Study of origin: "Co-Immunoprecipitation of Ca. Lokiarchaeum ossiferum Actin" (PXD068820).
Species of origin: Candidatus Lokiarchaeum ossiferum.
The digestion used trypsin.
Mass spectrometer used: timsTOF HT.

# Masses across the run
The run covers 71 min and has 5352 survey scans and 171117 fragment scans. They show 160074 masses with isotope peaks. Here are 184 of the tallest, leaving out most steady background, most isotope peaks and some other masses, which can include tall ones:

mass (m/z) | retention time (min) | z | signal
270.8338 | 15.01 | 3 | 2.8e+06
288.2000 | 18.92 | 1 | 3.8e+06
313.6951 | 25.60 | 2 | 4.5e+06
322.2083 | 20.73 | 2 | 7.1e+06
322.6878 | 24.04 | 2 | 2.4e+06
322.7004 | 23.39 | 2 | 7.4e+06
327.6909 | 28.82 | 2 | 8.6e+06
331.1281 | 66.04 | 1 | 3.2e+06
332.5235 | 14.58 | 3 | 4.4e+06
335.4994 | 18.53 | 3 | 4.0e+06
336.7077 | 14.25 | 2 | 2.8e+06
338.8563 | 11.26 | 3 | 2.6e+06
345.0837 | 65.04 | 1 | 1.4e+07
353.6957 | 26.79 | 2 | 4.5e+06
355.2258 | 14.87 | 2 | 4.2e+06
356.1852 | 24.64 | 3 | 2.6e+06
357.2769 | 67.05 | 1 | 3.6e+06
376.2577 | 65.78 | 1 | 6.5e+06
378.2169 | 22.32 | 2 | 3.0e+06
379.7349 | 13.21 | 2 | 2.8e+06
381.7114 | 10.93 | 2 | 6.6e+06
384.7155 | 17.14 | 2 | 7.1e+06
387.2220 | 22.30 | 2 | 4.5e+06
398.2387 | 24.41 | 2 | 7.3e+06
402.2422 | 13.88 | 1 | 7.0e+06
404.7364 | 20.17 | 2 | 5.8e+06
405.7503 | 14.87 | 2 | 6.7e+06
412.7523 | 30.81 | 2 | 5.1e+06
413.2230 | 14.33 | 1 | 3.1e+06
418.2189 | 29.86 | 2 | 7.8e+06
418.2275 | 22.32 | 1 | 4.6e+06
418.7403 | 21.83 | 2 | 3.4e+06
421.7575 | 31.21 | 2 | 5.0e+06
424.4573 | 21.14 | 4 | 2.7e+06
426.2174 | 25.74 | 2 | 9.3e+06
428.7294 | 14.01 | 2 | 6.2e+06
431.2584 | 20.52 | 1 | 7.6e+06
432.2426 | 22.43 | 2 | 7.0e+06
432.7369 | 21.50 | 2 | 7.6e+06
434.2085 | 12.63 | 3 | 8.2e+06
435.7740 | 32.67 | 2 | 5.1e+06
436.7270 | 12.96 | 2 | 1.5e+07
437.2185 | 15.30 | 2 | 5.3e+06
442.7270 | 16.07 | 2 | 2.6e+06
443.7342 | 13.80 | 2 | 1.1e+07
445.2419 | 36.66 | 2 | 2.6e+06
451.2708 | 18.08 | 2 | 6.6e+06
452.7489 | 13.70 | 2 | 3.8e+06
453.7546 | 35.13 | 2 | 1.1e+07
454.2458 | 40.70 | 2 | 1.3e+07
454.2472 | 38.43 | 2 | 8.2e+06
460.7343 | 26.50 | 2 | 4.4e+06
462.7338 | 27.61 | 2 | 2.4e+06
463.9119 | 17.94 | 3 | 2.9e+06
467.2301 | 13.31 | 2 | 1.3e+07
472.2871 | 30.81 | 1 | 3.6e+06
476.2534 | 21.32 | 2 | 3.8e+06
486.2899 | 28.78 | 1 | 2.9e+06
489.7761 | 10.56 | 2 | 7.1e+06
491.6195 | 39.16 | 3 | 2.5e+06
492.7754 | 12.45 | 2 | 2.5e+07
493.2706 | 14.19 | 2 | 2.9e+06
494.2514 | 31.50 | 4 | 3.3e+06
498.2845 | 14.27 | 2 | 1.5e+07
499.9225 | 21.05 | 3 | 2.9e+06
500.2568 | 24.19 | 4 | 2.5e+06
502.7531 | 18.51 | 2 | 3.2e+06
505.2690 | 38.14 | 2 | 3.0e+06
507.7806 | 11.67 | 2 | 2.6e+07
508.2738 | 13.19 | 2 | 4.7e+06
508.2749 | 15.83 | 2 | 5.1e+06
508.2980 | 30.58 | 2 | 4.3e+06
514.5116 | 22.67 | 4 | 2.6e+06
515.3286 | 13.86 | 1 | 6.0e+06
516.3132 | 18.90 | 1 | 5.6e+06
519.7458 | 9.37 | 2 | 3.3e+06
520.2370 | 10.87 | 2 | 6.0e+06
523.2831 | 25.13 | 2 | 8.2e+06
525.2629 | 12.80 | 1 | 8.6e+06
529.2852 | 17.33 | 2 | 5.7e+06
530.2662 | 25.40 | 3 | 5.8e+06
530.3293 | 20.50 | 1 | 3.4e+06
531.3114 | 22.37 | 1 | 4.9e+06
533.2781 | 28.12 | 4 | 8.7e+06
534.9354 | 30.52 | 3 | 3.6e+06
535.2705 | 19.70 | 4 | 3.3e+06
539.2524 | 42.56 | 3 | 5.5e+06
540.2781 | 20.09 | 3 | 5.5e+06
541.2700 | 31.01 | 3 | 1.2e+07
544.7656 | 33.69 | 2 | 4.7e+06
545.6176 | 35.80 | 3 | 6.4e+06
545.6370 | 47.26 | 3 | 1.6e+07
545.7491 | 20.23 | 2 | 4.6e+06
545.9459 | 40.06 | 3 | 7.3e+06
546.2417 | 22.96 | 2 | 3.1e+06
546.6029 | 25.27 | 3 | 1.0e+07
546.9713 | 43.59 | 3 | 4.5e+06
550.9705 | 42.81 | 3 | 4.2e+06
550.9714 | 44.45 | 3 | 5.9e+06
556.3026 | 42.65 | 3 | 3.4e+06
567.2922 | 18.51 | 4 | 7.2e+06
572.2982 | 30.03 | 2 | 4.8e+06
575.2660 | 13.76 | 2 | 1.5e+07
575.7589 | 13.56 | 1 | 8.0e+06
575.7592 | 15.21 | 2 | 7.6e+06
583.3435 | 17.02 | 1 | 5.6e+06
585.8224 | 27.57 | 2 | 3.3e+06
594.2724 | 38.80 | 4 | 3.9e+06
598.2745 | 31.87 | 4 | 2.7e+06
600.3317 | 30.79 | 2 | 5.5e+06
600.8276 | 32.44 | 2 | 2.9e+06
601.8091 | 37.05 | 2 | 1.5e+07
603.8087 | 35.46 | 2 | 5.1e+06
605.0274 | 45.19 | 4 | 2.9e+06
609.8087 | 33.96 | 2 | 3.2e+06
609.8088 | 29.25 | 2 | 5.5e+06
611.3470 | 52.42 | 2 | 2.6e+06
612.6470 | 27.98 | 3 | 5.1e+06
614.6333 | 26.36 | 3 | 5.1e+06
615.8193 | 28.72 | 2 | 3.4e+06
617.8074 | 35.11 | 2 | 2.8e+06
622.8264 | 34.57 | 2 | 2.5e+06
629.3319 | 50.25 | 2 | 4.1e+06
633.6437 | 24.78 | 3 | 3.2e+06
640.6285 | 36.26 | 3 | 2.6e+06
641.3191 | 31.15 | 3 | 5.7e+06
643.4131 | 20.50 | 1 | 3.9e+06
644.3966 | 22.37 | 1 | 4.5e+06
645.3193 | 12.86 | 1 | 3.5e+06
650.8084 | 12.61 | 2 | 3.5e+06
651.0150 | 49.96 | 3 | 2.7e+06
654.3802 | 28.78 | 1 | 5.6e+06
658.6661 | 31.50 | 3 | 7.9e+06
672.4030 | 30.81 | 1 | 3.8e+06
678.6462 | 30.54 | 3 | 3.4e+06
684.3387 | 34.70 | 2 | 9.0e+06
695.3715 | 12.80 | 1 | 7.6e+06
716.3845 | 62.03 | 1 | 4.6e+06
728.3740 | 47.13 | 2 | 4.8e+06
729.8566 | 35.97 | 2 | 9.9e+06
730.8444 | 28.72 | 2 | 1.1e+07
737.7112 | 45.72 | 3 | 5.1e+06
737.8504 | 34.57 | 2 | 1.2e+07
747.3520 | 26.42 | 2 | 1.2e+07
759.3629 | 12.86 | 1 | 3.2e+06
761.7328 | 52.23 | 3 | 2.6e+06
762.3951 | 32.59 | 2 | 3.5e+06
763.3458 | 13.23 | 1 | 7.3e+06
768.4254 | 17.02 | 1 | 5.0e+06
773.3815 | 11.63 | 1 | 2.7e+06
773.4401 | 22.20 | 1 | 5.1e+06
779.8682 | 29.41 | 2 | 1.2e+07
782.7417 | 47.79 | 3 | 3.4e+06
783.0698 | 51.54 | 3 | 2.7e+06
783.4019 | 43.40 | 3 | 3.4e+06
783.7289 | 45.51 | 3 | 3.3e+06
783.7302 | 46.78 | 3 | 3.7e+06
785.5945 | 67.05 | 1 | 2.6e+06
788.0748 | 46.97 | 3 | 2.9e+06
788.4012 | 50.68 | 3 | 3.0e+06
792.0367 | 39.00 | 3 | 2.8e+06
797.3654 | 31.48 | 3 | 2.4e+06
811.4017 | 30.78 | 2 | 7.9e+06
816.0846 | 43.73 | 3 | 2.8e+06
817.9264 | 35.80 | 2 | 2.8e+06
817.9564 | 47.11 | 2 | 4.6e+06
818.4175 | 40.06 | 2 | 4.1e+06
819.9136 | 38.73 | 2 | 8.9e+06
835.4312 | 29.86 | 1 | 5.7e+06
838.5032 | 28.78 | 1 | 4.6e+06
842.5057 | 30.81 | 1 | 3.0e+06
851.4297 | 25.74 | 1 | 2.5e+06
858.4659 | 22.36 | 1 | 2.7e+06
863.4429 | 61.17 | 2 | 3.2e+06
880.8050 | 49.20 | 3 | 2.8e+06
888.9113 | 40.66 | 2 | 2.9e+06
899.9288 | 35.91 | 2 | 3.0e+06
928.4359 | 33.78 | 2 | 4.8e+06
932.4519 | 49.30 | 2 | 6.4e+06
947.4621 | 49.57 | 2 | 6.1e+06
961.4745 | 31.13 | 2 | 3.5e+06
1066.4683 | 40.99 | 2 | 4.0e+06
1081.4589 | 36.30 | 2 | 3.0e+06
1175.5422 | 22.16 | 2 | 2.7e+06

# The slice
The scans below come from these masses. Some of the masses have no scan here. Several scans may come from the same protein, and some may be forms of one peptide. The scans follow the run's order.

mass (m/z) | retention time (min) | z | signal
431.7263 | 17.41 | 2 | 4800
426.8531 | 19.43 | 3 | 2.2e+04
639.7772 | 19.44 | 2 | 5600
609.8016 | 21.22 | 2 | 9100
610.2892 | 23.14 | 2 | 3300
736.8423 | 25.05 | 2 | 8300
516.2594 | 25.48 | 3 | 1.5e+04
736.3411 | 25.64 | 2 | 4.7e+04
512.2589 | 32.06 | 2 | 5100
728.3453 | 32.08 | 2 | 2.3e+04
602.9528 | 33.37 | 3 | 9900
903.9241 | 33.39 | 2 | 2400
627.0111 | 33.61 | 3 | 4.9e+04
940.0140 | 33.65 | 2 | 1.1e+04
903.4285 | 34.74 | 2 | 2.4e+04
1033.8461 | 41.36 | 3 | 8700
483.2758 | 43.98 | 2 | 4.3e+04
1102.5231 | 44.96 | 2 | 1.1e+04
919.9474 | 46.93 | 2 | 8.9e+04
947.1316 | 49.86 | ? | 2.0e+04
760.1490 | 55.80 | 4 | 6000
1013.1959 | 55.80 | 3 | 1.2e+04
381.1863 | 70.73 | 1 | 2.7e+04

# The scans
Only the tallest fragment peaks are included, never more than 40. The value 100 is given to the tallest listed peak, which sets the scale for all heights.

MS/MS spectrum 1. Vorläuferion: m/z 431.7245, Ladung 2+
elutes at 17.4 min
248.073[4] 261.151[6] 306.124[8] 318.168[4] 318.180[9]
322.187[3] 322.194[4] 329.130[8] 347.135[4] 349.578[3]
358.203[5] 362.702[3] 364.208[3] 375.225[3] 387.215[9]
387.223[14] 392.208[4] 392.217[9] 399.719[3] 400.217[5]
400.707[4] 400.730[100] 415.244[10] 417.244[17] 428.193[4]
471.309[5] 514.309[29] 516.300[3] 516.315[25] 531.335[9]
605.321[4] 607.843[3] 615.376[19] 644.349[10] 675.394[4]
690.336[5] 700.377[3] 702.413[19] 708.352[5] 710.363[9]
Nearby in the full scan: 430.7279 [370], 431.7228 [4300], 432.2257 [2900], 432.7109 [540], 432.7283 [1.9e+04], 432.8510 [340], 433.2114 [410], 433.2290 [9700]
Best hit: C(+57.02)SVVVGNK (99%)
From: Small ribosomal subunit protein uS5 (rps5, A0ABY6HUR8)
Fragment annotation:
248.073[4] [b2] 261.151[6] [y2] 306.124[8] [unknown] 318.168[4] [unknown] 318.180[9] [y3]
322.187[3] [unknown] 322.194[4] [unknown] 329.130[8] [b3-H2O] 347.135[4] [b3] 349.578[3] [unknown]
358.203[5] [unknown] 362.702[3] [unknown] 364.208[3] [unknown] 375.225[3] [unknown] 387.215[9] [unknown]
387.223[14] [unknown] 392.208[4] [unknown] 392.217[9] [unknown] 399.719[3] [unknown] 400.217[5] [y4-NH3]
400.707[4] [unknown] 400.730[100] [unknown] 415.244[10] [unknown] 417.244[17] [y4] 428.193[4] [b4-H2O]
471.309[5] [unknown] 514.309[29] [unknown] 516.300[3] [unknown] 516.315[25] [y5] 531.335[9] [unknown]
605.321[4] [unknown] 607.843[3] [unknown] 615.376[19] [y6] 644.349[10] [unknown] 675.394[4] [unknown]
690.336[5] [unknown] 700.377[3] [unknown] 702.413[19] [y7] 708.352[5] [unknown] 710.363[9] [unknown]

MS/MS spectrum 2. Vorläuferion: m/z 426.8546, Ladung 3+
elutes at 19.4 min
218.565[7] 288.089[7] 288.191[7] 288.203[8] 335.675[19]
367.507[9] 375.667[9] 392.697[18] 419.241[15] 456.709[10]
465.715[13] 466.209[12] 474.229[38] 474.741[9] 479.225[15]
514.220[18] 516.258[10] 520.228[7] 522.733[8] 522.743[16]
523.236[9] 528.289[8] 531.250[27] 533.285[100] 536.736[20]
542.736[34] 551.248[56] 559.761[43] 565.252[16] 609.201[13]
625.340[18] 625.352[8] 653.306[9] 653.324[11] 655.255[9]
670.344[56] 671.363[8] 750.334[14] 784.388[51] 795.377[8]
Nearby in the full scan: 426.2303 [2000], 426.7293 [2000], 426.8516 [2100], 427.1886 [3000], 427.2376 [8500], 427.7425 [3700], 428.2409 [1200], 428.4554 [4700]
Best hit: C(+57.02)GNYNHNMIR (99%)
From: Gelsolin-like domain-containing protein (NEF87_004102, A0ABY6HY72)
Fragment annotation:
218.565[7] [unknown] 288.089[7] [unknown] 288.191[7] [unknown] 288.203[8] [y2] 335.675[19] [y5++]
367.507[9] [unknown] 375.667[9] [unknown] 392.697[18] [y6++] 419.241[15] [y3] 456.709[10] [unknown]
465.715[13] [y7-NH3++] 466.209[12] [unknown] 474.229[38] [y7++] 474.741[9] [unknown] 479.225[15] [unknown]
514.220[18] [unknown] 516.258[10] [y4-NH3] 520.228[7] [unknown] 522.733[8] [y8-NH3++] 522.743[16] [unknown]
523.236[9] [y8-NH3++ iso1] 528.289[8] [unknown] 531.250[27] [y8++] 533.285[100] [y4] 536.736[20] [unknown]
542.736[34] [unknown] 551.248[56] [y9-NH3++] 559.761[43] [y9++] 565.252[16] [unknown] 609.201[13] [b5]
625.340[18] [unknown] 625.352[8] [unknown] 653.306[9] [unknown] 653.324[11] [y5-NH3] 655.255[9] [unknown]
670.344[56] [y5] 671.363[8] [unknown] 750.334[14] [unknown] 784.388[51] [y6] 795.377[8] [unknown]

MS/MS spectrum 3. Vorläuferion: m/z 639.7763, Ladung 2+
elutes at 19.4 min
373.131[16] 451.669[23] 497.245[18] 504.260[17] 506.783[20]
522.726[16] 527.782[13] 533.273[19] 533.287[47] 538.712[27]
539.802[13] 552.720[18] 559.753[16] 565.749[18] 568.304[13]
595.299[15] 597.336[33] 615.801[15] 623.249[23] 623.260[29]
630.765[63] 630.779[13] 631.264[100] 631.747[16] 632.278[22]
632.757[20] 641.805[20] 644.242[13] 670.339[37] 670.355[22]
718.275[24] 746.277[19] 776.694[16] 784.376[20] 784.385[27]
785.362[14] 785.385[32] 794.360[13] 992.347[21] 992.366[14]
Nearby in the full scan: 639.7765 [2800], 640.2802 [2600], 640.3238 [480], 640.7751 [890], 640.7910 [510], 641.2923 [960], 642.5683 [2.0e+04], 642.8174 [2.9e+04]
The same neutral mass as scan 2, at another charge and at about the same time. Shared peaks include scan 2's y4, y5, y6 and y9++.
Best hit: C(+57.02)GNYNHNMIR (99%)
From: Gelsolin-like domain-containing protein (NEF87_004102, A0ABY6HY72)
Fragment annotation:
373.131[16] [unknown] 451.669[23] [unknown] 497.245[18] [unknown] 504.260[17] [unknown] 506.783[20] [unknown]
522.726[16] [unknown] 527.782[13] [unknown] 533.273[19] [unknown] 533.287[47] [y4] 538.712[27] [unknown]
539.802[13] [unknown] 552.720[18] [b9++] 559.753[16] [y9++] 565.749[18] [unknown] 568.304[13] [unknown]
595.299[15] [unknown] 597.336[33] [unknown] 615.801[15] [unknown] 623.249[23] [unknown] 623.260[29] [unknown]
630.765[63] [prec-H2O++] 630.779[13] [unknown] 631.264[100] [prec-NH3++] 631.747[16] [unknown] 632.278[22] [unknown]
632.757[20] [unknown] 641.805[20] [unknown] 644.242[13] [unknown] 670.339[37] [y5] 670.355[22] [unknown]
718.275[24] [a6] 746.277[19] [b6] 776.694[16] [unknown] 784.376[20] [unknown] 784.385[27] [y6]
785.362[14] [unknown] 785.385[32] [unknown] 794.360[13] [unknown] 992.347[21] [unknown] 992.366[14] [unknown]

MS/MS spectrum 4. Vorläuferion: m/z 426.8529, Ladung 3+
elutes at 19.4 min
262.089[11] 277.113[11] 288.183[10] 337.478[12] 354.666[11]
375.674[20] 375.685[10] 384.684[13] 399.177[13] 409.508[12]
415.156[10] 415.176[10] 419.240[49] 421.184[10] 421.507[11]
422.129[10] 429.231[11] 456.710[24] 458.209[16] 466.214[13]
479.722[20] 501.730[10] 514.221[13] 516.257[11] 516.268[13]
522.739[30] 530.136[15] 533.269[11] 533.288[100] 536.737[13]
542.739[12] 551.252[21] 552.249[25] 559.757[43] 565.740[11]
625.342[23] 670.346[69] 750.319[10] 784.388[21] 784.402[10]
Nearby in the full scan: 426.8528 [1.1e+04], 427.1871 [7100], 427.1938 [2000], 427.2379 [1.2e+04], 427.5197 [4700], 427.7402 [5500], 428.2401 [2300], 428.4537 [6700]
Same neutral mass as scan 3, in a different charge state and at about the same time. Shared peaks include scan 3's y4, y5, y6 and y9++.
Best hit: C(+57.02)GNYNHNMIR (99%)
From: Gelsolin-like domain-containing protein (NEF87_004102, A0ABY6HY72)
Fragment annotation:
262.089[11] [unknown] 277.113[11] [unknown] 288.183[10] [unknown] 337.478[12] [unknown] 354.666[11] [unknown]
375.674[20] [unknown] 375.685[10] [unknown] 384.684[13] [unknown] 399.177[13] [unknown] 409.508[12] [unknown]
415.156[10] [unknown] 415.176[10] [int(YNH)] 419.240[49] [y3] 421.184[10] [prec-NH3+++] 421.507[11] [unknown]
422.129[10] [unknown] 429.231[11] [unknown] 456.710[24] [unknown] 458.209[16] [unknown] 466.214[13] [unknown]
479.722[20] [unknown] 501.730[10] [unknown] 514.221[13] [unknown] 516.257[11] [y4-NH3] 516.268[13] [unknown]
522.739[30] [y8-NH3++] 530.136[15] [unknown] 533.269[11] [unknown] 533.288[100] [y4] 536.737[13] [unknown]
542.739[12] [unknown] 551.252[21] [y9-NH3++] 552.249[25] [unknown] 559.757[43] [y9++] 565.740[11] [unknown]
625.342[23] [unknown] 670.346[69] [y5] 750.319[10] [unknown] 784.388[21] [y6] 784.402[10] [unknown]

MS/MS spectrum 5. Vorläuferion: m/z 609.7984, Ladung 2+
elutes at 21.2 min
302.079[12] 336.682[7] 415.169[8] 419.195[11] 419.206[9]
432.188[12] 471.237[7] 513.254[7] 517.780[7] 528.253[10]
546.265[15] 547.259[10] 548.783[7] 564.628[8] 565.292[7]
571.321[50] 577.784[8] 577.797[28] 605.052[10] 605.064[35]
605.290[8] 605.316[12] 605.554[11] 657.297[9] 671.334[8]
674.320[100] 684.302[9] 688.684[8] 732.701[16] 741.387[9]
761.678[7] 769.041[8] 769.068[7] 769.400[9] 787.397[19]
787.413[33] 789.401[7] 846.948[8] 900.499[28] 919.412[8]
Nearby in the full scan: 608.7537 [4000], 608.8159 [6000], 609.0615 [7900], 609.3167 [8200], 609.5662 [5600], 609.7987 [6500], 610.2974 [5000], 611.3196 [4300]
Best hit: NGM(+15.99)LIQQGEGR (90%)
From: Gelsolin-like domain-containing protein (NEF87_004102, A0ABY6HY72)
Fragment annotation:
302.079[12] [b3-NH3] 336.682[7] [unknown] 415.169[8] [b4-NH3] 419.195[11] [unknown] 419.206[9] [unknown]
432.188[12] [b4] 471.237[7] [unknown] 513.254[7] [unknown] 517.780[7] [unknown] 528.253[10] [b5-NH3]
546.265[15] [y5] 547.259[10] [unknown] 548.783[7] [unknown] 564.628[8] [unknown] 565.292[7] [unknown]
571.321[50] [unknown] 577.784[8] [unknown] 577.797[28] [prec-CH4SO++] 605.052[10] [unknown] 605.064[35] [unknown]
605.290[8] [unknown] 605.316[12] [unknown] 605.554[11] [unknown] 657.297[9] [y6-NH3] 671.334[8] [unknown]
674.320[100] [y6] 684.302[9] [unknown] 688.684[8] [unknown] 732.701[16] [unknown] 741.387[9] [unknown]
761.678[7] [unknown] 769.041[8] [unknown] 769.068[7] [unknown] 769.400[9] [y7-H2O] 787.397[19] [unknown]
787.413[33] [y7] 789.401[7] [unknown] 846.948[8] [unknown] 900.499[28] [y8] 919.412[8] [unknown]

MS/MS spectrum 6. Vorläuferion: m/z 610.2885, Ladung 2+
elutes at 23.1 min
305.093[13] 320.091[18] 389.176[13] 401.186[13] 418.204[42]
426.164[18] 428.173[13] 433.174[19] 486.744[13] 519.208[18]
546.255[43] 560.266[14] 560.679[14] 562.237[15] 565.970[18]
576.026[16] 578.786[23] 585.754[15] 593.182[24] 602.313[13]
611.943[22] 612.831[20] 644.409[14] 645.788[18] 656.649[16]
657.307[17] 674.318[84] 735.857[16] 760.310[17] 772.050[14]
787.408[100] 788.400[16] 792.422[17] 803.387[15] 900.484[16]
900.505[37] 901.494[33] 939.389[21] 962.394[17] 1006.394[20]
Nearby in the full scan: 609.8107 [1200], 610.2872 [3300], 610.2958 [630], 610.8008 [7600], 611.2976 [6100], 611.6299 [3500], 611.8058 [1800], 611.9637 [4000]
Against scan 5, the neutral mass is about 0.98 Da heavier. The peaks in common include scan 5's y7 and y8. Moved by the same mass: that scan's b4 to 433.17.
Best hit: N(+0.98)GM(+15.99)LIQQGEGR (98%)
From: Gelsolin-like domain-containing protein (NEF87_004102, A0ABY6HY72)
Fragment annotation:
305.093[13] [unknown] 320.091[18] [b3] 389.176[13] [unknown] 401.186[13] [unknown] 418.204[42] [y4]
426.164[18] [unknown] 428.173[13] [unknown] 433.174[19] [b4] 486.744[13] [unknown] 519.208[18] [unknown]
546.255[43] [b5] 560.266[14] [unknown] 560.679[14] [unknown] 562.237[15] [unknown] 565.970[18] [unknown]
576.026[16] [unknown] 578.786[23] [unknown] 585.754[15] [unknown] 593.182[24] [unknown] 602.313[13] [unknown]
611.943[22] [unknown] 612.831[20] [unknown] 644.409[14] [unknown] 645.788[18] [unknown] 656.649[16] [unknown]
657.307[17] [unknown] 674.318[84] [b6] 735.857[16] [unknown] 760.310[17] [unknown] 772.050[14] [unknown]
787.408[100] [y7] 788.400[16] [unknown] 792.422[17] [unknown] 803.387[15] [unknown] 900.484[16] [y8]
900.505[37] [unknown] 901.494[33] [unknown] 939.389[21] [unknown] 962.394[17] [unknown] 1006.394[20] [unknown]

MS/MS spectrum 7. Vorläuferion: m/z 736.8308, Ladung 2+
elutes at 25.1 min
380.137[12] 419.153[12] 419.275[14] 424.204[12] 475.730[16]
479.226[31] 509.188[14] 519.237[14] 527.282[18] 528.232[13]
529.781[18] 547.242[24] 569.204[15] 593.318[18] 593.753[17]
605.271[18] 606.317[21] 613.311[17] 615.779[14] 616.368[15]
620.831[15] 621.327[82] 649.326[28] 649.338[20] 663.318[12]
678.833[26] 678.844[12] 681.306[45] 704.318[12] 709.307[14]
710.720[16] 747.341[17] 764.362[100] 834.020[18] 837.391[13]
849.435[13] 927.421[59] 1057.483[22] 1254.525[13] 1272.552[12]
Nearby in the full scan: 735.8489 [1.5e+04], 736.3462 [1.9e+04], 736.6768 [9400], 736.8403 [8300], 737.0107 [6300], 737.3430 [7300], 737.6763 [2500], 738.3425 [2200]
Best hit: ISSEEYN(+0.98)GINAM(+15.99)K (75%); alternatively something unlisted (25%)
From: Gelsolin-like domain-containing protein (NEF87_004102, A0ABY6HY72), if the peptide is right
Fragment annotation:
380.137[12] [unknown] 419.153[12] [unknown] 419.275[14] [unknown] 424.204[12] [unknown] 475.730[16] [unknown]
479.226[31] [y4] 509.188[14] [int(SEEY)] 519.237[14] [unknown] 527.282[18] [unknown] 528.232[13] [b5-H2O]
529.781[18] [unknown] 547.242[24] [unknown] 569.204[15] [unknown] 593.318[18] [unknown] 593.753[17] [unknown]
605.271[18] [unknown] 606.317[21] [unknown] 613.311[17] [unknown] 615.779[14] [unknown] 616.368[15] [unknown]
620.831[15] [unknown] 621.327[82] [unknown] 649.326[28] [unknown] 649.338[20] [y6] 663.318[12] [unknown]
678.833[26] [unknown] 678.844[12] [unknown] 681.306[45] [a6] 704.318[12] [unknown] 709.307[14] [b6]
710.720[16] [unknown] 747.341[17] [y7-NH3] 764.362[100] [y7] 834.020[18] [unknown] 837.391[13] [unknown]
849.435[13] [unknown] 927.421[59] [y8] 1057.483[22] [unknown] 1254.525[13] [y11-H2O] 1272.552[12] [y11]

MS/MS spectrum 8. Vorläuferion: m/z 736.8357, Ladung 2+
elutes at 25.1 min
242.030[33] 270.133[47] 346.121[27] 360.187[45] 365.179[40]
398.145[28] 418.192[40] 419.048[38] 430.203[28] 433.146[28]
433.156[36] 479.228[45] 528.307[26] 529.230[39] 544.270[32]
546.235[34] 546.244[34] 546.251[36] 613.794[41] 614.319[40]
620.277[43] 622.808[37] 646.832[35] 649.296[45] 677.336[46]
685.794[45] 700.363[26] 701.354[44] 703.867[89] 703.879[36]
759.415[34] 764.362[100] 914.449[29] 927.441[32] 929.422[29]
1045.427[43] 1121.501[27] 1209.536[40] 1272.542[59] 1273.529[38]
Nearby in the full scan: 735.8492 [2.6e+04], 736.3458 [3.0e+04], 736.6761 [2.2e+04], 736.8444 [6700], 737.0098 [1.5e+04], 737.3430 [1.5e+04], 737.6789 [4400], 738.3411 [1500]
Best hit: ISSEEYN(+0.98)GINAM(+15.99)K (55%); alternatively something unlisted (45%)
From: Gelsolin-like domain-containing protein (NEF87_004102, A0ABY6HY72), if the peptide is right
Fragment annotation:
242.030[33] [unknown] 270.133[47] [unknown] 346.121[27] [unknown] 360.187[45] [unknown] 365.179[40] [y3]
398.145[28] [unknown] 418.192[40] [unknown] 419.048[38] [unknown] 430.203[28] [unknown] 433.146[28] [unknown]
433.156[36] [unknown] 479.228[45] [y4] 528.307[26] [unknown] 529.230[39] [unknown] 544.270[32] [unknown]
546.235[34] [unknown] 546.244[34] [b5] 546.251[36] [unknown] 613.794[41] [unknown] 614.319[40] [unknown]
620.277[43] [unknown] 622.808[37] [unknown] 646.832[35] [unknown] 649.296[45] [unknown] 677.336[46] [unknown]
685.794[45] [unknown] 700.363[26] [y7-CH4SO] 701.354[44] [unknown] 703.867[89] [unknown] 703.879[36] [unknown]
759.415[34] [unknown] 764.362[100] [y7] 914.449[29] [unknown] 927.441[32] [y8] 929.422[29] [unknown]
1045.427[43] [unknown] 1121.501[27] [unknown] 1209.536[40] [unknown] 1272.542[59] [y11] 1273.529[38] [unknown]

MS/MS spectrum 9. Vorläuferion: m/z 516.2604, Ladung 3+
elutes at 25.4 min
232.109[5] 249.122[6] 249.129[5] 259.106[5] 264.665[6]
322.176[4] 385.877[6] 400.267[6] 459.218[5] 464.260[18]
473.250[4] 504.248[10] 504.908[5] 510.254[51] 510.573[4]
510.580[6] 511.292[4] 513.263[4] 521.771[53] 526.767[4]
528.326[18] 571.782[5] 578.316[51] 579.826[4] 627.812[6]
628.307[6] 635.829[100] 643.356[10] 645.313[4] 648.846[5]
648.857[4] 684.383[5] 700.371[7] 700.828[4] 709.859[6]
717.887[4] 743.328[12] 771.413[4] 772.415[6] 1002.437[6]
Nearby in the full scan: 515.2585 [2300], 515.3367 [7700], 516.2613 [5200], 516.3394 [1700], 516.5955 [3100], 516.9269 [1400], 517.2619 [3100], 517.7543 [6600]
Best hit: EFDIDRAGDQRPK (99%)
From: Gelsolin-like domain-containing protein (NEF87_004102, A0ABY6HY72)
Fragment annotation:
232.109[5] [unknown] 249.122[6] [a2] 249.129[5] [unknown] 259.106[5] [b2-H2O] 264.665[6] [y4++]
322.176[4] [y5++] 385.877[6] [y10+++] 400.267[6] [y3] 459.218[5] [unknown] 464.260[18] [y8++]
473.250[4] [unknown] 504.248[10] [unknown] 504.908[5] [unknown] 510.254[51] [prec-H2O+++] 510.573[4] [unknown]
510.580[6] [prec-NH3+++] 511.292[4] [y4-NH3] 513.263[4] [y9-NH3++] 521.771[53] [y9++] 526.767[4] [unknown]
528.326[18] [y4] 571.782[5] [unknown] 578.316[51] [y10++] 579.826[4] [unknown] 627.812[6] [unknown]
628.307[6] [unknown] 635.829[100] [y11++] 643.356[10] [y5] 645.313[4] [unknown] 648.846[5] [unknown]
648.857[4] [unknown] 684.383[5] [unknown] 700.371[7] [y6] 700.828[4] [b12++] 709.859[6] [unknown]
717.887[4] [unknown] 743.328[12] [unknown] 771.413[4] [y7] 772.415[6] [unknown] 1002.437[6] [unknown]

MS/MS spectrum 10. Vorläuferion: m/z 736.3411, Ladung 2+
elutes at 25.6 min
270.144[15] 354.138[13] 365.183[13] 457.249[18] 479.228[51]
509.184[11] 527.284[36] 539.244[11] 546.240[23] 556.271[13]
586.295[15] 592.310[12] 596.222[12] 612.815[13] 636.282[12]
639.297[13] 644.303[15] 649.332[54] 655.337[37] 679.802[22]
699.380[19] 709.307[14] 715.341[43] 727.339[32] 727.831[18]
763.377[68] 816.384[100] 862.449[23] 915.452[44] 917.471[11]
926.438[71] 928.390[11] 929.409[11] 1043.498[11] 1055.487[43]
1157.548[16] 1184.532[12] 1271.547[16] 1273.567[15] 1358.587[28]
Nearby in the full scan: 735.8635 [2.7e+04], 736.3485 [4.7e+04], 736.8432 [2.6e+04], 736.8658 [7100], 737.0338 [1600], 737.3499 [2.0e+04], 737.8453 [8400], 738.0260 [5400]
Best hit: ISSEEYNGINAM(+15.99)K (99%)
From: Gelsolin-like domain-containing protein (NEF87_004102, A0ABY6HY72)
Fragment annotation:
270.144[15] [b3-H2O] 354.138[13] [unknown] 365.183[13] [y3] 457.249[18] [unknown] 479.228[51] [y4]
509.184[11] [int(SEEY)] 527.284[36] [unknown] 539.244[11] [unknown] 546.240[23] [b5] 556.271[13] [unknown]
586.295[15] [unknown] 592.310[12] [y5] 596.222[12] [unknown] 612.815[13] [unknown] 636.282[12] [y11++]
639.297[13] [unknown] 644.303[15] [unknown] 649.332[54] [y6] 655.337[37] [unknown] 679.802[22] [y12++]
699.380[19] [y7-CH4SO] 709.307[14] [b6] 715.341[43] [unknown] 727.339[32] [prec-H2O++] 727.831[18] [prec-NH3++]
763.377[68] [y7] 816.384[100] [unknown] 862.449[23] [unknown] 915.452[44] [unknown] 917.471[11] [unknown]
926.438[71] [y8] 928.390[11] [unknown] 929.409[11] [unknown] 1043.498[11] [unknown] 1055.487[43] [y9]
1157.548[16] [unknown] 1184.532[12] [y10] 1271.547[16] [y11] 1273.567[15] [unknown] 1358.587[28] [y12]

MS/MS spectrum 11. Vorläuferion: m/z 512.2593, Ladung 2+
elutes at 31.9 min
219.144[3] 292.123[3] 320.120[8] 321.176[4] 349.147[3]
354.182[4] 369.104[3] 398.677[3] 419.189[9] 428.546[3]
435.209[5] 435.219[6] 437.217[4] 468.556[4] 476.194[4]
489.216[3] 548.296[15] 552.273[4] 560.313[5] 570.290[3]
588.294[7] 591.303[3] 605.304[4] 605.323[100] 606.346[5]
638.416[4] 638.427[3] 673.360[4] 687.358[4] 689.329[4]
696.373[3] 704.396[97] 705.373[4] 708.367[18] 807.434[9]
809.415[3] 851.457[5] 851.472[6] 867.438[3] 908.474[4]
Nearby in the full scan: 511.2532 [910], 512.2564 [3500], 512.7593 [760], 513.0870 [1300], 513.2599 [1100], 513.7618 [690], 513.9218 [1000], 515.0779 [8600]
Best hit: DGFVGLNSSK (99%)
From: Small ribosomal subunit protein uS5 (rps5, A0ABY6HUR8)
Fragment annotation:
219.144[3] [unknown] 292.123[3] [a3] 320.120[8] [b3] 321.176[4] [y3] 349.147[3] [unknown]
354.182[4] [unknown] 369.104[3] [unknown] 398.677[3] [unknown] 419.189[9] [b4] 428.546[3] [unknown]
435.209[5] [unknown] 435.219[6] [y4] 437.217[4] [unknown] 468.556[4] [unknown] 476.194[4] [unknown]
489.216[3] [unknown] 548.296[15] [y5] 552.273[4] [unknown] 560.313[5] [unknown] 570.290[3] [unknown]
588.294[7] [y6-NH3] 591.303[3] [unknown] 605.304[4] [unknown] 605.323[100] [y6] 606.346[5] [unknown]
638.416[4] [unknown] 638.427[3] [unknown] 673.360[4] [unknown] 687.358[4] [y7-NH3] 689.329[4] [unknown]
696.373[3] [unknown] 704.396[97] [y7] 705.373[4] [unknown] 708.367[18] [unknown] 807.434[9] [unknown]
809.415[3] [unknown] 851.457[5] [y8] 851.472[6] [unknown] 867.438[3] [unknown] 908.474[4] [y9]

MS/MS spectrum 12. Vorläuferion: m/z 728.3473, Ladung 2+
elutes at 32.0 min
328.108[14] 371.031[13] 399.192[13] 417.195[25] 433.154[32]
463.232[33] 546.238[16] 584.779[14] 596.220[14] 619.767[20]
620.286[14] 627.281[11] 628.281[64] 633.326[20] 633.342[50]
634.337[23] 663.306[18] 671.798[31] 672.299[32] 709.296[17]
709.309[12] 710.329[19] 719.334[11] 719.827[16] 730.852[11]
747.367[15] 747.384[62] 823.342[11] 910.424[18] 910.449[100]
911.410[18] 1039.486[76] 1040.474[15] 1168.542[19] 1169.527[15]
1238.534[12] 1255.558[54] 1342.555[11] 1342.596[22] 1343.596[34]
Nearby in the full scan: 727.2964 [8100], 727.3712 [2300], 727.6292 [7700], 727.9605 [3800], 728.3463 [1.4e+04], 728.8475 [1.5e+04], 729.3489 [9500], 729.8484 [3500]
Relative to scan 10, this peptide measures about 15.99 Da lighter. Recurring here: scan 10's b5 and b6. Moved by the same mass: that scan's y4 to 463.23, y6 to 633.34, y7 to 747.38, y8 to 910.45, y9 to 1039.49.
Best hit: ISSEEYNGINAMK (99%)
From: Gelsolin-like domain-containing protein (NEF87_004102, A0ABY6HY72)
Fragment annotation:
328.108[14] [unknown] 371.031[13] [unknown] 399.192[13] [b4-H2O] 417.195[25] [b4] 433.154[32] [int(SSEE)]
463.232[33] [y4] 546.238[16] [b5] 584.779[14] [y10++] 596.220[14] [unknown] 619.767[20] [y11-NH3++]
620.286[14] [unknown] 627.281[11] [unknown] 628.281[64] [y11++] 633.326[20] [unknown] 633.342[50] [y6]
634.337[23] [unknown] 663.306[18] [unknown] 671.798[31] [y12++] 672.299[32] [y12++ iso1] 709.296[17] [unknown]
709.309[12] [b6] 710.329[19] [unknown] 719.334[11] [prec-H2O++] 719.827[16] [prec-NH3++] 730.852[11] [unknown]
747.367[15] [unknown] 747.384[62] [y7] 823.342[11] [b7] 910.424[18] [unknown] 910.449[100] [y8]
911.410[18] [unknown] 1039.486[76] [y9] 1040.474[15] [unknown] 1168.542[19] [y10] 1169.527[15] [unknown]
1238.534[12] [y11-NH3] 1255.558[54] [y11] 1342.555[11] [unknown] 1342.596[22] [y12] 1343.596[34] [y12 iso1]

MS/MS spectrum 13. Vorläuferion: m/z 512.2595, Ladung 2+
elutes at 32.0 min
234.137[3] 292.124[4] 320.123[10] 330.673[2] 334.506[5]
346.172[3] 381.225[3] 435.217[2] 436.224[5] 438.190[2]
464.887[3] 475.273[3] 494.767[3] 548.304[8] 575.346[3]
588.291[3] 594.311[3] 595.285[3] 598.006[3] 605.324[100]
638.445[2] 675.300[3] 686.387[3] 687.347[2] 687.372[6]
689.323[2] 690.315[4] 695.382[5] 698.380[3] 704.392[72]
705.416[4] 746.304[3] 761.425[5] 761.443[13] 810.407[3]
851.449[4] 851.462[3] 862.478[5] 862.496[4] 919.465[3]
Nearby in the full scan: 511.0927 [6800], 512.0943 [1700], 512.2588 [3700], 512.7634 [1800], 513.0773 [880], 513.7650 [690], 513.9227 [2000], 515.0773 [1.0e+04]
Same precursor as scan 11 and at about the same time. Recurring here: that scan's b3, y4, y5, y6, y7 and y8.
Best hit: DGFVGLNSSK (99%)
From: Small ribosomal subunit protein uS5 (rps5, A0ABY6HUR8)
Fragment annotation:
234.137[3] [unknown] 292.124[4] [unknown] 320.123[10] [b3] 330.673[2] [unknown] 334.506[5] [unknown]
346.172[3] [unknown] 381.225[3] [unknown] 435.217[2] [y4] 436.224[5] [unknown] 438.190[2] [unknown]
464.887[3] [unknown] 475.273[3] [unknown] 494.767[3] [unknown] 548.304[8] [y5] 575.346[3] [unknown]
588.291[3] [unknown] 594.311[3] [unknown] 595.285[3] [unknown] 598.006[3] [unknown] 605.324[100] [y6]
638.445[2] [unknown] 675.300[3] [unknown] 686.387[3] [y7-H2O] 687.347[2] [unknown] 687.372[6] [y7-NH3]
689.323[2] [unknown] 690.315[4] [unknown] 695.382[5] [unknown] 698.380[3] [unknown] 704.392[72] [y7]
705.416[4] [unknown] 746.304[3] [unknown] 761.425[5] [unknown] 761.443[13] [unknown] 810.407[3] [unknown]
851.449[4] [unknown] 851.462[3] [y8] 862.478[5] [unknown] 862.496[4] [unknown] 919.465[3] [unknown]

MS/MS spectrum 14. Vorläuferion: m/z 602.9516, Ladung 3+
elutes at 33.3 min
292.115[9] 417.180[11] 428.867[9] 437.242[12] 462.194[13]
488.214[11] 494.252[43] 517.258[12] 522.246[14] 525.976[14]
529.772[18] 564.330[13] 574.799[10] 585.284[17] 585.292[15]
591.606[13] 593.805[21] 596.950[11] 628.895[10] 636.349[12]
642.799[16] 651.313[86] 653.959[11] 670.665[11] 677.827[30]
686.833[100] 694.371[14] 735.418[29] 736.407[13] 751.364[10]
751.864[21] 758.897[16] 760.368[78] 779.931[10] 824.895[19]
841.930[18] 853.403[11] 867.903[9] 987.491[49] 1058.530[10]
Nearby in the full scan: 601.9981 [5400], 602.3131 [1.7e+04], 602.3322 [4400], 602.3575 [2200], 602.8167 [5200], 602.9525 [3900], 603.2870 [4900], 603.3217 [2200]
Best hit: TGEFADQAN(+0.98)HVNALYR (95%)
From: Gelsolin-like domain-containing protein (NEF87_004102, A0ABY6HY72)
Fragment annotation:
292.115[9] [unknown] 417.180[11] [b4-H2O] 428.867[9] [unknown] 437.242[12] [unknown] 462.194[13] [unknown]
488.214[11] [b5-H2O] 494.252[43] [y8++] 517.258[12] [unknown] 522.246[14] [unknown] 525.976[14] [unknown]
529.772[18] [y9++] 564.330[13] [unknown] 574.799[10] [unknown] 585.284[17] [unknown] 585.292[15] [y10-NH3++]
591.606[13] [unknown] 593.805[21] [y10++] 596.950[11] [prec-H2O+++] 628.895[10] [unknown] 636.349[12] [y5]
642.799[16] [y11-NH3++] 651.313[86] [y11++] 653.959[11] [unknown] 670.665[11] [unknown] 677.827[30] [y12-H2O++]
686.833[100] [y12++] 694.371[14] [unknown] 735.418[29] [y6] 736.407[13] [unknown] 751.364[10] [y13-H2O++]
751.864[21] [y13-NH3++] 758.897[16] [unknown] 760.368[78] [y13++] 779.931[10] [unknown] 824.895[19] [y14++]
841.930[18] [unknown] 853.403[11] [y15++] 867.903[9] [unknown] 987.491[49] [y8] 1058.530[10] [y9]

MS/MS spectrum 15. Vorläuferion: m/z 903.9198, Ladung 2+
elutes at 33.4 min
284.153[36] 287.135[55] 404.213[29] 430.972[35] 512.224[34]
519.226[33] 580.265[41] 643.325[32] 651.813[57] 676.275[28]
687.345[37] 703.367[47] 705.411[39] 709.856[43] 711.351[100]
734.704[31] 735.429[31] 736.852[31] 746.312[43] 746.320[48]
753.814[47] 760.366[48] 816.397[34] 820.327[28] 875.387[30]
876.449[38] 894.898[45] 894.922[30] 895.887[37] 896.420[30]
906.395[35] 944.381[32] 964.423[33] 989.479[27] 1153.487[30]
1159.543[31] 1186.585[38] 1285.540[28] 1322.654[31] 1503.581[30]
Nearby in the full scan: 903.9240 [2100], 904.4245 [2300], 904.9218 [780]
Best hit: TGEFADQAN(+0.98)HVNALYR (15%); alternatively TGEFADQ(+0.98)ANHVNALYR (10%); alternatively TGEFADQANHVN(+0.98)ALYR (10%); alternatively something unlisted (65%)
The doubt is over which residue is modified.
From: Gelsolin-like domain-containing protein (NEF87_004102, A0ABY6HY72), if the peptide is right
Fragment annotation, assuming the first:
284.153[36] [unknown] 287.135[55] [unknown] 404.213[29] [unknown] 430.972[35] [unknown] 512.224[34] [unknown]
519.226[33] [unknown] 580.265[41] [unknown] 643.325[32] [unknown] 651.813[57] [unknown] 676.275[28] [unknown]
687.345[37] [unknown] 703.367[47] [unknown] 705.411[39] [unknown] 709.856[43] [unknown] 711.351[100] [unknown]
734.704[31] [unknown] 735.429[31] [y6] 736.852[31] [unknown] 746.312[43] [unknown] 746.320[48] [unknown]
753.814[47] [unknown] 760.366[48] [y13++] 816.397[34] [unknown] 820.327[28] [unknown] 875.387[30] [unknown]
876.449[38] [unknown] 894.898[45] [unknown] 894.922[30] [prec-H2O++] 895.887[37] [unknown] 896.420[30] [unknown]
906.395[35] [unknown] 944.381[32] [unknown] 964.423[33] [unknown] 989.479[27] [unknown] 1153.487[30] [b11-H2O]
1159.543[31] [unknown] 1186.585[38] [y10] 1285.540[28] [b12] 1322.654[31] [unknown] 1503.581[30] [unknown]

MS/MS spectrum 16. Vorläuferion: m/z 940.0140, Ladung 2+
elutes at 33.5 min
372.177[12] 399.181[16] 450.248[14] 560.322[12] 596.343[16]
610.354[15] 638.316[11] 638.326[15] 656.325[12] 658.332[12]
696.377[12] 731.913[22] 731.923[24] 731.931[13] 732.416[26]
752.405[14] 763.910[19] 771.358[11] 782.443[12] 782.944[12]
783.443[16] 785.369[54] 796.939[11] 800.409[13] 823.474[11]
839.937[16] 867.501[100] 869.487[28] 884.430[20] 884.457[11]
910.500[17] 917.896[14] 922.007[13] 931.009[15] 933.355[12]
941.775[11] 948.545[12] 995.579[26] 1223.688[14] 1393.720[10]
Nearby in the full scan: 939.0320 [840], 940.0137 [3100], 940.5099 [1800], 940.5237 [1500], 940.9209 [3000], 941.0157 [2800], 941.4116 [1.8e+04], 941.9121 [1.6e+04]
Best hit: SIDTPAAEVKPPVQTTPK (90%)
From: Gelsolin-like domain-containing protein (NEF87_004102, A0ABY6HY72)
Fragment annotation:
372.177[12] [unknown] 399.181[16] [b4-H2O] 450.248[14] [unknown] 560.322[12] [unknown] 596.343[16] [int(PAAEVK)]
610.354[15] [unknown] 638.316[11] [b7-H2O] 638.326[15] [unknown] 656.325[12] [b7] 658.332[12] [unknown]
696.377[12] [unknown] 731.913[22] [y14++] 731.923[24] [unknown] 731.931[13] [unknown] 732.416[26] [y14++ iso1]
752.405[14] [unknown] 763.910[19] [unknown] 771.358[11] [unknown] 782.443[12] [y15++] 782.944[12] [y15++ iso1]
783.443[16] [y15++ iso2] 785.369[54] [b8] 796.939[11] [unknown] 800.409[13] [unknown] 823.474[11] [unknown]
839.937[16] [unknown] 867.501[100] [y8] 869.487[28] [unknown] 884.430[20] [b9] 884.457[11] [unknown]
910.500[17] [unknown] 917.896[14] [unknown] 922.007[13] [unknown] 931.009[15] [prec-H2O++] 933.355[12] [unknown]
941.775[11] [unknown] 948.545[12] [unknown] 995.579[26] [y9] 1223.688[14] [y11] 1393.720[10] [unknown]

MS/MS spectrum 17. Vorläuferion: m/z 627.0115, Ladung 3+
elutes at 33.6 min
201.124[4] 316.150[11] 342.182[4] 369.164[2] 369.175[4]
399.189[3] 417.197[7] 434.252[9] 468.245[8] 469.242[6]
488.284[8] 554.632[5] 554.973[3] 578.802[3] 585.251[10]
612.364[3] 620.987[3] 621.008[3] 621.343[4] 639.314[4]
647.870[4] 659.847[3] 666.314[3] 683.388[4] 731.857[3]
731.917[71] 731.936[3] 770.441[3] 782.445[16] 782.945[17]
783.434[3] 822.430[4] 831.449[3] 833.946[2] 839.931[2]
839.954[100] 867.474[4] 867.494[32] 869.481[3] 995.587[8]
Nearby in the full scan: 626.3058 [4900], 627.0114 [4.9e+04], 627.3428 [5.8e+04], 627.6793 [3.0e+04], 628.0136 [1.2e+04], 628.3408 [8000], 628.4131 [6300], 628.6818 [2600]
Same neutral mass as scan 16, at another charge and at about the same time. The peaks in common include scan 16's y8, y9, y14++ and y15++.
Best hit: SIDTPAAEVKPPVQTTPK (99%)
From: Gelsolin-like domain-containing protein (NEF87_004102, A0ABY6HY72)
Fragment annotation:
201.124[4] [b2] 316.150[11] [b3] 342.182[4] [unknown] 369.164[2] [unknown] 369.175[4] [int(PAAE)]
399.189[3] [b4-H2O] 417.197[7] [b4] 434.252[9] [y8++] 468.245[8] [int(PAAEV)] 469.242[6] [unknown]
488.284[8] [unknown] 554.632[5] [unknown] 554.973[3] [unknown] 578.802[3] [unknown] 585.251[10] [unknown]
612.364[3] [y11++] 620.987[3] [unknown] 621.008[3] [prec-H2O+++] 621.343[4] [prec-NH3+++] 639.314[4] [unknown]
647.870[4] [y12++] 659.847[3] [unknown] 666.314[3] [unknown] 683.388[4] [y13++] 731.857[3] [unknown]
731.917[71] [y14++] 731.936[3] [unknown] 770.441[3] [y7] 782.445[16] [y15++] 782.945[17] [y15++ iso1]
783.434[3] [unknown] 822.430[4] [unknown] 831.449[3] [y16-NH3++] 833.946[2] [unknown] 839.931[2] [unknown]
839.954[100] [y16++] 867.474[4] [unknown] 867.494[32] [y8] 869.481[3] [unknown] 995.587[8] [y9]

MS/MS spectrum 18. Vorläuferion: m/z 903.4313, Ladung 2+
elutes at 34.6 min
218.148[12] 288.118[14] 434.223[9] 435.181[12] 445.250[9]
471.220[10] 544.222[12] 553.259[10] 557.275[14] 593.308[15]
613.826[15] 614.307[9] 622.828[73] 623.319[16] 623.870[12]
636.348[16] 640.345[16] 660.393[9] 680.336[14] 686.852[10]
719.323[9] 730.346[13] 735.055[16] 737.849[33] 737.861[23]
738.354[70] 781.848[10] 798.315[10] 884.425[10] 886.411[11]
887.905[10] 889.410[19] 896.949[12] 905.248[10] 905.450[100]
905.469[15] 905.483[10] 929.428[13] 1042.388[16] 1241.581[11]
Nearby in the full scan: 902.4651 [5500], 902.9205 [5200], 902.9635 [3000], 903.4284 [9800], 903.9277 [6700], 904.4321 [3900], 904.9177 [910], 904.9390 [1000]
Best hit: TGEFADQANHVNALYR (90%)
From: Gelsolin-like domain-containing protein (NEF87_004102, A0ABY6HY72)
Fragment annotation:
218.148[12] [unknown] 288.118[14] [b3] 434.223[9] [unknown] 435.181[12] [b4] 445.250[9] [unknown]
471.220[10] [unknown] 544.222[12] [unknown] 553.259[10] [unknown] 557.275[14] [unknown] 593.308[15] [y10++]
613.826[15] [unknown] 614.307[9] [unknown] 622.828[73] [unknown] 623.319[16] [unknown] 623.870[12] [unknown]
636.348[16] [y5] 640.345[16] [unknown] 660.393[9] [unknown] 680.336[14] [unknown] 686.852[10] [unknown]
719.323[9] [unknown] 730.346[13] [unknown] 735.055[16] [unknown] 737.849[33] [unknown] 737.861[23] [unknown]
738.354[70] [unknown] 781.848[10] [unknown] 798.315[10] [unknown] 884.425[10] [unknown] 886.411[11] [unknown]
887.905[10] [unknown] 889.410[19] [unknown] 896.949[12] [unknown] 905.248[10] [unknown] 905.450[100] [unknown]
905.469[15] [unknown] 905.483[10] [unknown] 929.428[13] [unknown] 1042.388[16] [unknown] 1241.581[11] [unknown]

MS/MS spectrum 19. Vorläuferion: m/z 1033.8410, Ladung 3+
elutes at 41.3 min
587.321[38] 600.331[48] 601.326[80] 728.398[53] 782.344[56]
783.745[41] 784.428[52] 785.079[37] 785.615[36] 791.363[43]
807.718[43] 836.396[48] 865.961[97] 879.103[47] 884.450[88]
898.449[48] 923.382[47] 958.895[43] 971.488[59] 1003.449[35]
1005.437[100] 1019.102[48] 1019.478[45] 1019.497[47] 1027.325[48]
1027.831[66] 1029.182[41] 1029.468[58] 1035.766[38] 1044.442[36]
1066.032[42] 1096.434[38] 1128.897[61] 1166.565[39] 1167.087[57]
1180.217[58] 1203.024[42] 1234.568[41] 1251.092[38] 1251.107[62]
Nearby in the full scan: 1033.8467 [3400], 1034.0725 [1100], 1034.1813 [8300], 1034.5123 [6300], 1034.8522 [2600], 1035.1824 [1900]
Best hit: GKLPTQDRETVDLNAEVFDNQEPAGEVK (60%); alternatively something unlisted (40%)
From: Gelsolin-like domain-containing protein (NEF87_004102, A0ABY6HY72), if the peptide is right
Fragment annotation:
587.321[38] [unknown] 600.331[48] [y6] 601.326[80] [unknown] 728.398[53] [unknown] 782.344[56] [unknown]
783.745[41] [unknown] 784.428[52] [unknown] 785.079[37] [unknown] 785.615[36] [unknown] 791.363[43] [unknown]
807.718[43] [unknown] 836.396[48] [unknown] 865.961[97] [unknown] 879.103[47] [unknown] 884.450[88] [b16++]
898.449[48] [unknown] 923.382[47] [unknown] 958.895[43] [unknown] 971.488[59] [y9] 1003.449[35] [unknown]
1005.437[100] [unknown] 1019.102[48] [unknown] 1019.478[45] [unknown] 1019.497[47] [unknown] 1027.325[48] [unknown]
1027.831[66] [prec-H2O+++] 1029.182[41] [unknown] 1029.468[58] [y19-NH3++] 1035.766[38] [unknown] 1044.442[36] [unknown]
1066.032[42] [unknown] 1096.434[38] [unknown] 1128.897[61] [unknown] 1166.565[39] [unknown] 1167.087[57] [unknown]
1180.217[58] [unknown] 1203.024[42] [unknown] 1234.568[41] [unknown] 1251.092[38] [unknown] 1251.107[62] [unknown]

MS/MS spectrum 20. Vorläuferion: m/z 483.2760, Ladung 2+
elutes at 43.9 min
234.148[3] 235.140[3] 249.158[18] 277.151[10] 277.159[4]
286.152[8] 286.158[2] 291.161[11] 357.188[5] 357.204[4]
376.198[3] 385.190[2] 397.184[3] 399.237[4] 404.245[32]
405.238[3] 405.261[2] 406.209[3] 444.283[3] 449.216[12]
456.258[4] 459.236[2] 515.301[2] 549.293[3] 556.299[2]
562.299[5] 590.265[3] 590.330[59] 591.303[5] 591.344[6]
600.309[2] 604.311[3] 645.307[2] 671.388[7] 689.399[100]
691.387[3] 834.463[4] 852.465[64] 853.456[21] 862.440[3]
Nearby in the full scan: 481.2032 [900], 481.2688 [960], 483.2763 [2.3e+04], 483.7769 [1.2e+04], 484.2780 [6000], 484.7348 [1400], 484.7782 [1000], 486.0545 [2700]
Best hit: IYVWLGSK (99%)
From: Gelsolin-like domain-containing protein (NEF87_004102, A0ABY6HY72)
Fragment annotation:
234.148[3] [y2] 235.140[3] [unknown] 249.158[18] [a2] 277.151[10] [b2] 277.159[4] [unknown]
286.152[8] [int(VW)] 286.158[2] [unknown] 291.161[11] [y3] 357.188[5] [unknown] 357.204[4] [unknown]
376.198[3] [unknown] 385.190[2] [unknown] 397.184[3] [unknown] 399.237[4] [int(VWL)] 404.245[32] [y4]
405.238[3] [unknown] 405.261[2] [unknown] 406.209[3] [unknown] 444.283[3] [unknown] 449.216[12] [int(YVW)]
456.258[4] [int(VWLG)] 459.236[2] [unknown] 515.301[2] [unknown] 549.293[3] [unknown] 556.299[2] [unknown]
562.299[5] [b4] 590.265[3] [unknown] 590.330[59] [y5] 591.303[5] [unknown] 591.344[6] [unknown]
600.309[2] [unknown] 604.311[3] [unknown] 645.307[2] [unknown] 671.388[7] [y6-H2O] 689.399[100] [y6]
691.387[3] [unknown] 834.463[4] [y7-H2O] 852.465[64] [y7] 853.456[21] [unknown] 862.440[3] [unknown]

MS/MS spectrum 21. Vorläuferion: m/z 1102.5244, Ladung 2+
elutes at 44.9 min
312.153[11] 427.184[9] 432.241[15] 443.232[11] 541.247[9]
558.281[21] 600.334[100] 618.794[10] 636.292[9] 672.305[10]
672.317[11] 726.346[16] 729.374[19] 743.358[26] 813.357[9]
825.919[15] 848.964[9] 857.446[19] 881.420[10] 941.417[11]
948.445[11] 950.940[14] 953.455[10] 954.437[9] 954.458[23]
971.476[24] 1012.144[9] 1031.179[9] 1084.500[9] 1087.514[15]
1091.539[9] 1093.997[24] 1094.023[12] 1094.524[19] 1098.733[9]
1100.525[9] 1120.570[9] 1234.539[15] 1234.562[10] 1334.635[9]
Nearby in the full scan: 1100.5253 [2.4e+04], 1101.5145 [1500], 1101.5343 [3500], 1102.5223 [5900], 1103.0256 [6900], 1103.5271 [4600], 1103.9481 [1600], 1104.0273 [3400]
Best hit: ETVDLNAEVFDNQEPAGEVK (90%)
From: Gelsolin-like domain-containing protein (NEF87_004102, A0ABY6HY72)
Fragment annotation:
312.153[11] [b3-H2O] 427.184[9] [b4-H2O] 432.241[15] [y4] 443.232[11] [unknown] 541.247[9] [unknown]
558.281[21] [b5] 600.334[100] [y6] 618.794[10] [unknown] 636.292[9] [unknown] 672.305[10] [unknown]
672.317[11] [b6] 726.346[16] [unknown] 729.374[19] [y7] 743.358[26] [b7] 813.357[9] [unknown]
825.919[15] [unknown] 848.964[9] [unknown] 857.446[19] [y8] 881.420[10] [unknown] 941.417[11] [unknown]
948.445[11] [unknown] 950.940[14] [unknown] 953.455[10] [b9-H2O] 954.437[9] [b9-NH3] 954.458[23] [y9-NH3]
971.476[24] [b9] 1012.144[9] [unknown] 1031.179[9] [unknown] 1084.500[9] [unknown] 1087.514[15] [unknown]
1091.539[9] [unknown] 1093.997[24] [prec-NH3++] 1094.023[12] [unknown] 1094.524[19] [unknown] 1098.733[9] [unknown]
1100.525[9] [b10-H2O] 1120.570[9] [unknown] 1234.539[15] [unknown] 1234.562[10] [unknown] 1334.635[9] [unknown]

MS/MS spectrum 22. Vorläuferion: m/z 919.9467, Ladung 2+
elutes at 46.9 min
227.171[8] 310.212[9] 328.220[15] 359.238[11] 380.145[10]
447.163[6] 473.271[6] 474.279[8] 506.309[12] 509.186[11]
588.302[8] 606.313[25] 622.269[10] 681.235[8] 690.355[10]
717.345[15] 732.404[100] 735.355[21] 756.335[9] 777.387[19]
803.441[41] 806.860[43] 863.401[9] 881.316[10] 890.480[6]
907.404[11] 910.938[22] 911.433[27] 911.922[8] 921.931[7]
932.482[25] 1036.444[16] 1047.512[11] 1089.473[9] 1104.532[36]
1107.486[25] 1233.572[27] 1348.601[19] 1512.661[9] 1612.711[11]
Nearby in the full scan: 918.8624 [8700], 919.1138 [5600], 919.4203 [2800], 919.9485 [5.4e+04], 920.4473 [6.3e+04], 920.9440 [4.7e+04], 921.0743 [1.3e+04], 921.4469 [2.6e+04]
Best hit: IITYDEGDEAPEFLAR (99%)
From: Gelsolin-like domain-containing protein (NEF87_004102, A0ABY6HY72)
Fragment annotation:
227.171[8] [unknown] 310.212[9] [b3-H2O] 328.220[15] [b3] 359.238[11] [y3] 380.145[10] [int(TYD)]
447.163[6] [unknown] 473.271[6] [b4-H2O] 474.279[8] [unknown] 506.309[12] [y4] 509.186[11] [int(TYDE)]
588.302[8] [b5-H2O] 606.313[25] [b5] 622.269[10] [unknown] 681.235[8] [unknown] 690.355[10] [unknown]
717.345[15] [b6-H2O] 732.404[100] [y6] 735.355[21] [b6] 756.335[9] [y13++] 777.387[19] [unknown]
803.441[41] [y7] 806.860[43] [y14++] 863.401[9] [y15++] 881.316[10] [unknown] 890.480[6] [unknown]
907.404[11] [b8] 910.938[22] [prec-H2O++] 911.433[27] [prec-NH3++] 911.922[8] [unknown] 921.931[7] [unknown]
932.482[25] [y8] 1036.444[16] [b9] 1047.512[11] [y9] 1089.473[9] [b10-H2O] 1104.532[36] [y10]
1107.486[25] [b10] 1233.572[27] [y11] 1348.601[19] [y12] 1512.661[9] [unknown] 1612.711[11] [y14]

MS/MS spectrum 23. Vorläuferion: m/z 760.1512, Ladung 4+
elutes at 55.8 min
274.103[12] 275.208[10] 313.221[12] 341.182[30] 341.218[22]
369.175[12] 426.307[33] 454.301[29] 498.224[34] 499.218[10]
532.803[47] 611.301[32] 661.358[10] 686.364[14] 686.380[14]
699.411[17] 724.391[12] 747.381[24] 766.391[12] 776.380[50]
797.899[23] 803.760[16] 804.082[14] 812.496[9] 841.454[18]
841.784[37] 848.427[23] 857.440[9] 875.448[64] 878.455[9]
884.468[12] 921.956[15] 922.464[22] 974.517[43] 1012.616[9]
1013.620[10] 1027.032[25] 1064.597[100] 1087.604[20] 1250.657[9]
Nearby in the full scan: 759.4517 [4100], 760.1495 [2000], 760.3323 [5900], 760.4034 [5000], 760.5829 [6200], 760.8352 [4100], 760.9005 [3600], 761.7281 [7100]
Best hit: EGSLELIDKPIFTTGDAYLVVNEEEKK (99%)
From: Gelsolin-like domain-containing protein (NEF87_004102, A0ABY6HY72)
Fragment annotation:
274.103[12] [b3] 275.208[10] [y2] 313.221[12] [unknown] 341.182[30] [int(DKP)] 341.218[22] [unknown]
369.175[12] [b4-H2O] 426.307[33] [unknown] 454.301[29] [unknown] 498.224[34] [b5-H2O] 499.218[10] [unknown]
532.803[47] [unknown] 611.301[32] [b6-H2O] 661.358[10] [y11++] 686.364[14] [unknown] 686.380[14] [unknown]
699.411[17] [unknown] 724.391[12] [b7-H2O] 747.381[24] [y13++] 766.391[12] [unknown] 776.380[50] [y6]
797.899[23] [y14++] 803.760[16] [y21+++] 804.082[14] [unknown] 812.496[9] [unknown] 841.454[18] [y22+++]
841.784[37] [y22+++ iso1] 848.427[23] [y15++] 857.440[9] [unknown] 875.448[64] [y7] 878.455[9] [unknown]
884.468[12] [y23+++] 921.956[15] [y16++] 922.464[22] [y16++ iso1] 974.517[43] [y8] 1012.616[9] [unknown]
1013.620[10] [unknown] 1027.032[25] [y18++] 1064.597[100] [unknown] 1087.604[20] [y9] 1250.657[9] [y10]

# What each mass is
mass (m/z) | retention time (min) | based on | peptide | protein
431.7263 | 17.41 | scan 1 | C(+57.02)SVVVGNK | rps5
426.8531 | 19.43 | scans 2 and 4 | C(+57.02)GNYNHNMIR | Gelsolin-like domain-containing protein (A0ABY6HY72)
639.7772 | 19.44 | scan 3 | C(+57.02)GNYNHNMIR | Gelsolin-like domain-containing protein (A0ABY6HY72)
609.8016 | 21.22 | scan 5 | NGM(+15.99)LIQQGEGR | Gelsolin-like domain-containing protein (A0ABY6HY72)
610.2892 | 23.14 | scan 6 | N(+0.98)GM(+15.99)LIQQGEGR | Gelsolin-like domain-containing protein (A0ABY6HY72)
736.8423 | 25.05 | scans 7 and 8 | ISSEEYN(+0.98)GINAM(+15.99)K (uncertain) | Gelsolin-like domain-containing protein (A0ABY6HY72), if the peptide is right
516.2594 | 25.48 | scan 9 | EFDIDRAGDQRPK | Gelsolin-like domain-containing protein (A0ABY6HY72)
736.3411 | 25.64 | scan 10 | ISSEEYNGINAM(+15.99)K | Gelsolin-like domain-containing protein (A0ABY6HY72)
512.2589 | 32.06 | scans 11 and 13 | DGFVGLNSSK | rps5
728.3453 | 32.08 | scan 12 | ISSEEYNGINAMK | Gelsolin-like domain-containing protein (A0ABY6HY72)
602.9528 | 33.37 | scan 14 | TGEFADQAN(+0.98)HVNALYR | Gelsolin-like domain-containing protein (A0ABY6HY72)
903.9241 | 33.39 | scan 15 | TGEFADQAN(+0.98)HVNALYR (only a guess) | Gelsolin-like domain-containing protein (A0ABY6HY72), if the peptide is right
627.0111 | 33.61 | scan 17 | SIDTPAAEVKPPVQTTPK | Gelsolin-like domain-containing protein (A0ABY6HY72)
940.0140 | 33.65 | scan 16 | SIDTPAAEVKPPVQTTPK | Gelsolin-like domain-containing protein (A0ABY6HY72)
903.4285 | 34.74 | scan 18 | TGEFADQANHVNALYR | Gelsolin-like domain-containing protein (A0ABY6HY72)
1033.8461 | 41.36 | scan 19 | GKLPTQDRETVDLNAEVFDNQEPAGEVK (uncertain) | Gelsolin-like domain-containing protein (A0ABY6HY72), if the peptide is right
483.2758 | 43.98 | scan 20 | IYVWLGSK | Gelsolin-like domain-containing protein (A0ABY6HY72)
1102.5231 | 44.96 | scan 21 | ETVDLNAEVFDNQEPAGEVK | Gelsolin-like domain-containing protein (A0ABY6HY72)
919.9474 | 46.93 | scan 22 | IITYDEGDEAPEFLAR | Gelsolin-like domain-containing protein (A0ABY6HY72)
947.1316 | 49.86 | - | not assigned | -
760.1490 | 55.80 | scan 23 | EGSLELIDKPIFTTGDAYLVVNEEEKK | Gelsolin-like domain-containing protein (A0ABY6HY72)
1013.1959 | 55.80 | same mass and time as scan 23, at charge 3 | EGSLELIDKPIFTTGDAYLVVNEEEKK | Gelsolin-like domain-containing protein (A0ABY6HY72)
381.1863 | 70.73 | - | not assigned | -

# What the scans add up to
- Scans 1, 11 and 13: 2 peptides of Small ribosomal subunit protein uS5 (rps5, A0ABY6HUR8). These scans cover residues 115-132 of its 249 residues.
- Scans 2, 3, 4, 5, 6, 9, 10, 12, 14, 16, 17, 18, 20, 21, 22 and 23: 10 peptides of Gelsolin-like domain-containing protein (NEF87_004102, A0ABY6HY72). These scans cover residues 10-44, 72-87, 108-136, 183-195, 220-257, 264-274 and 280-289 of its 322 residues. Scans 7, 8, 15 and 19 may belong here too.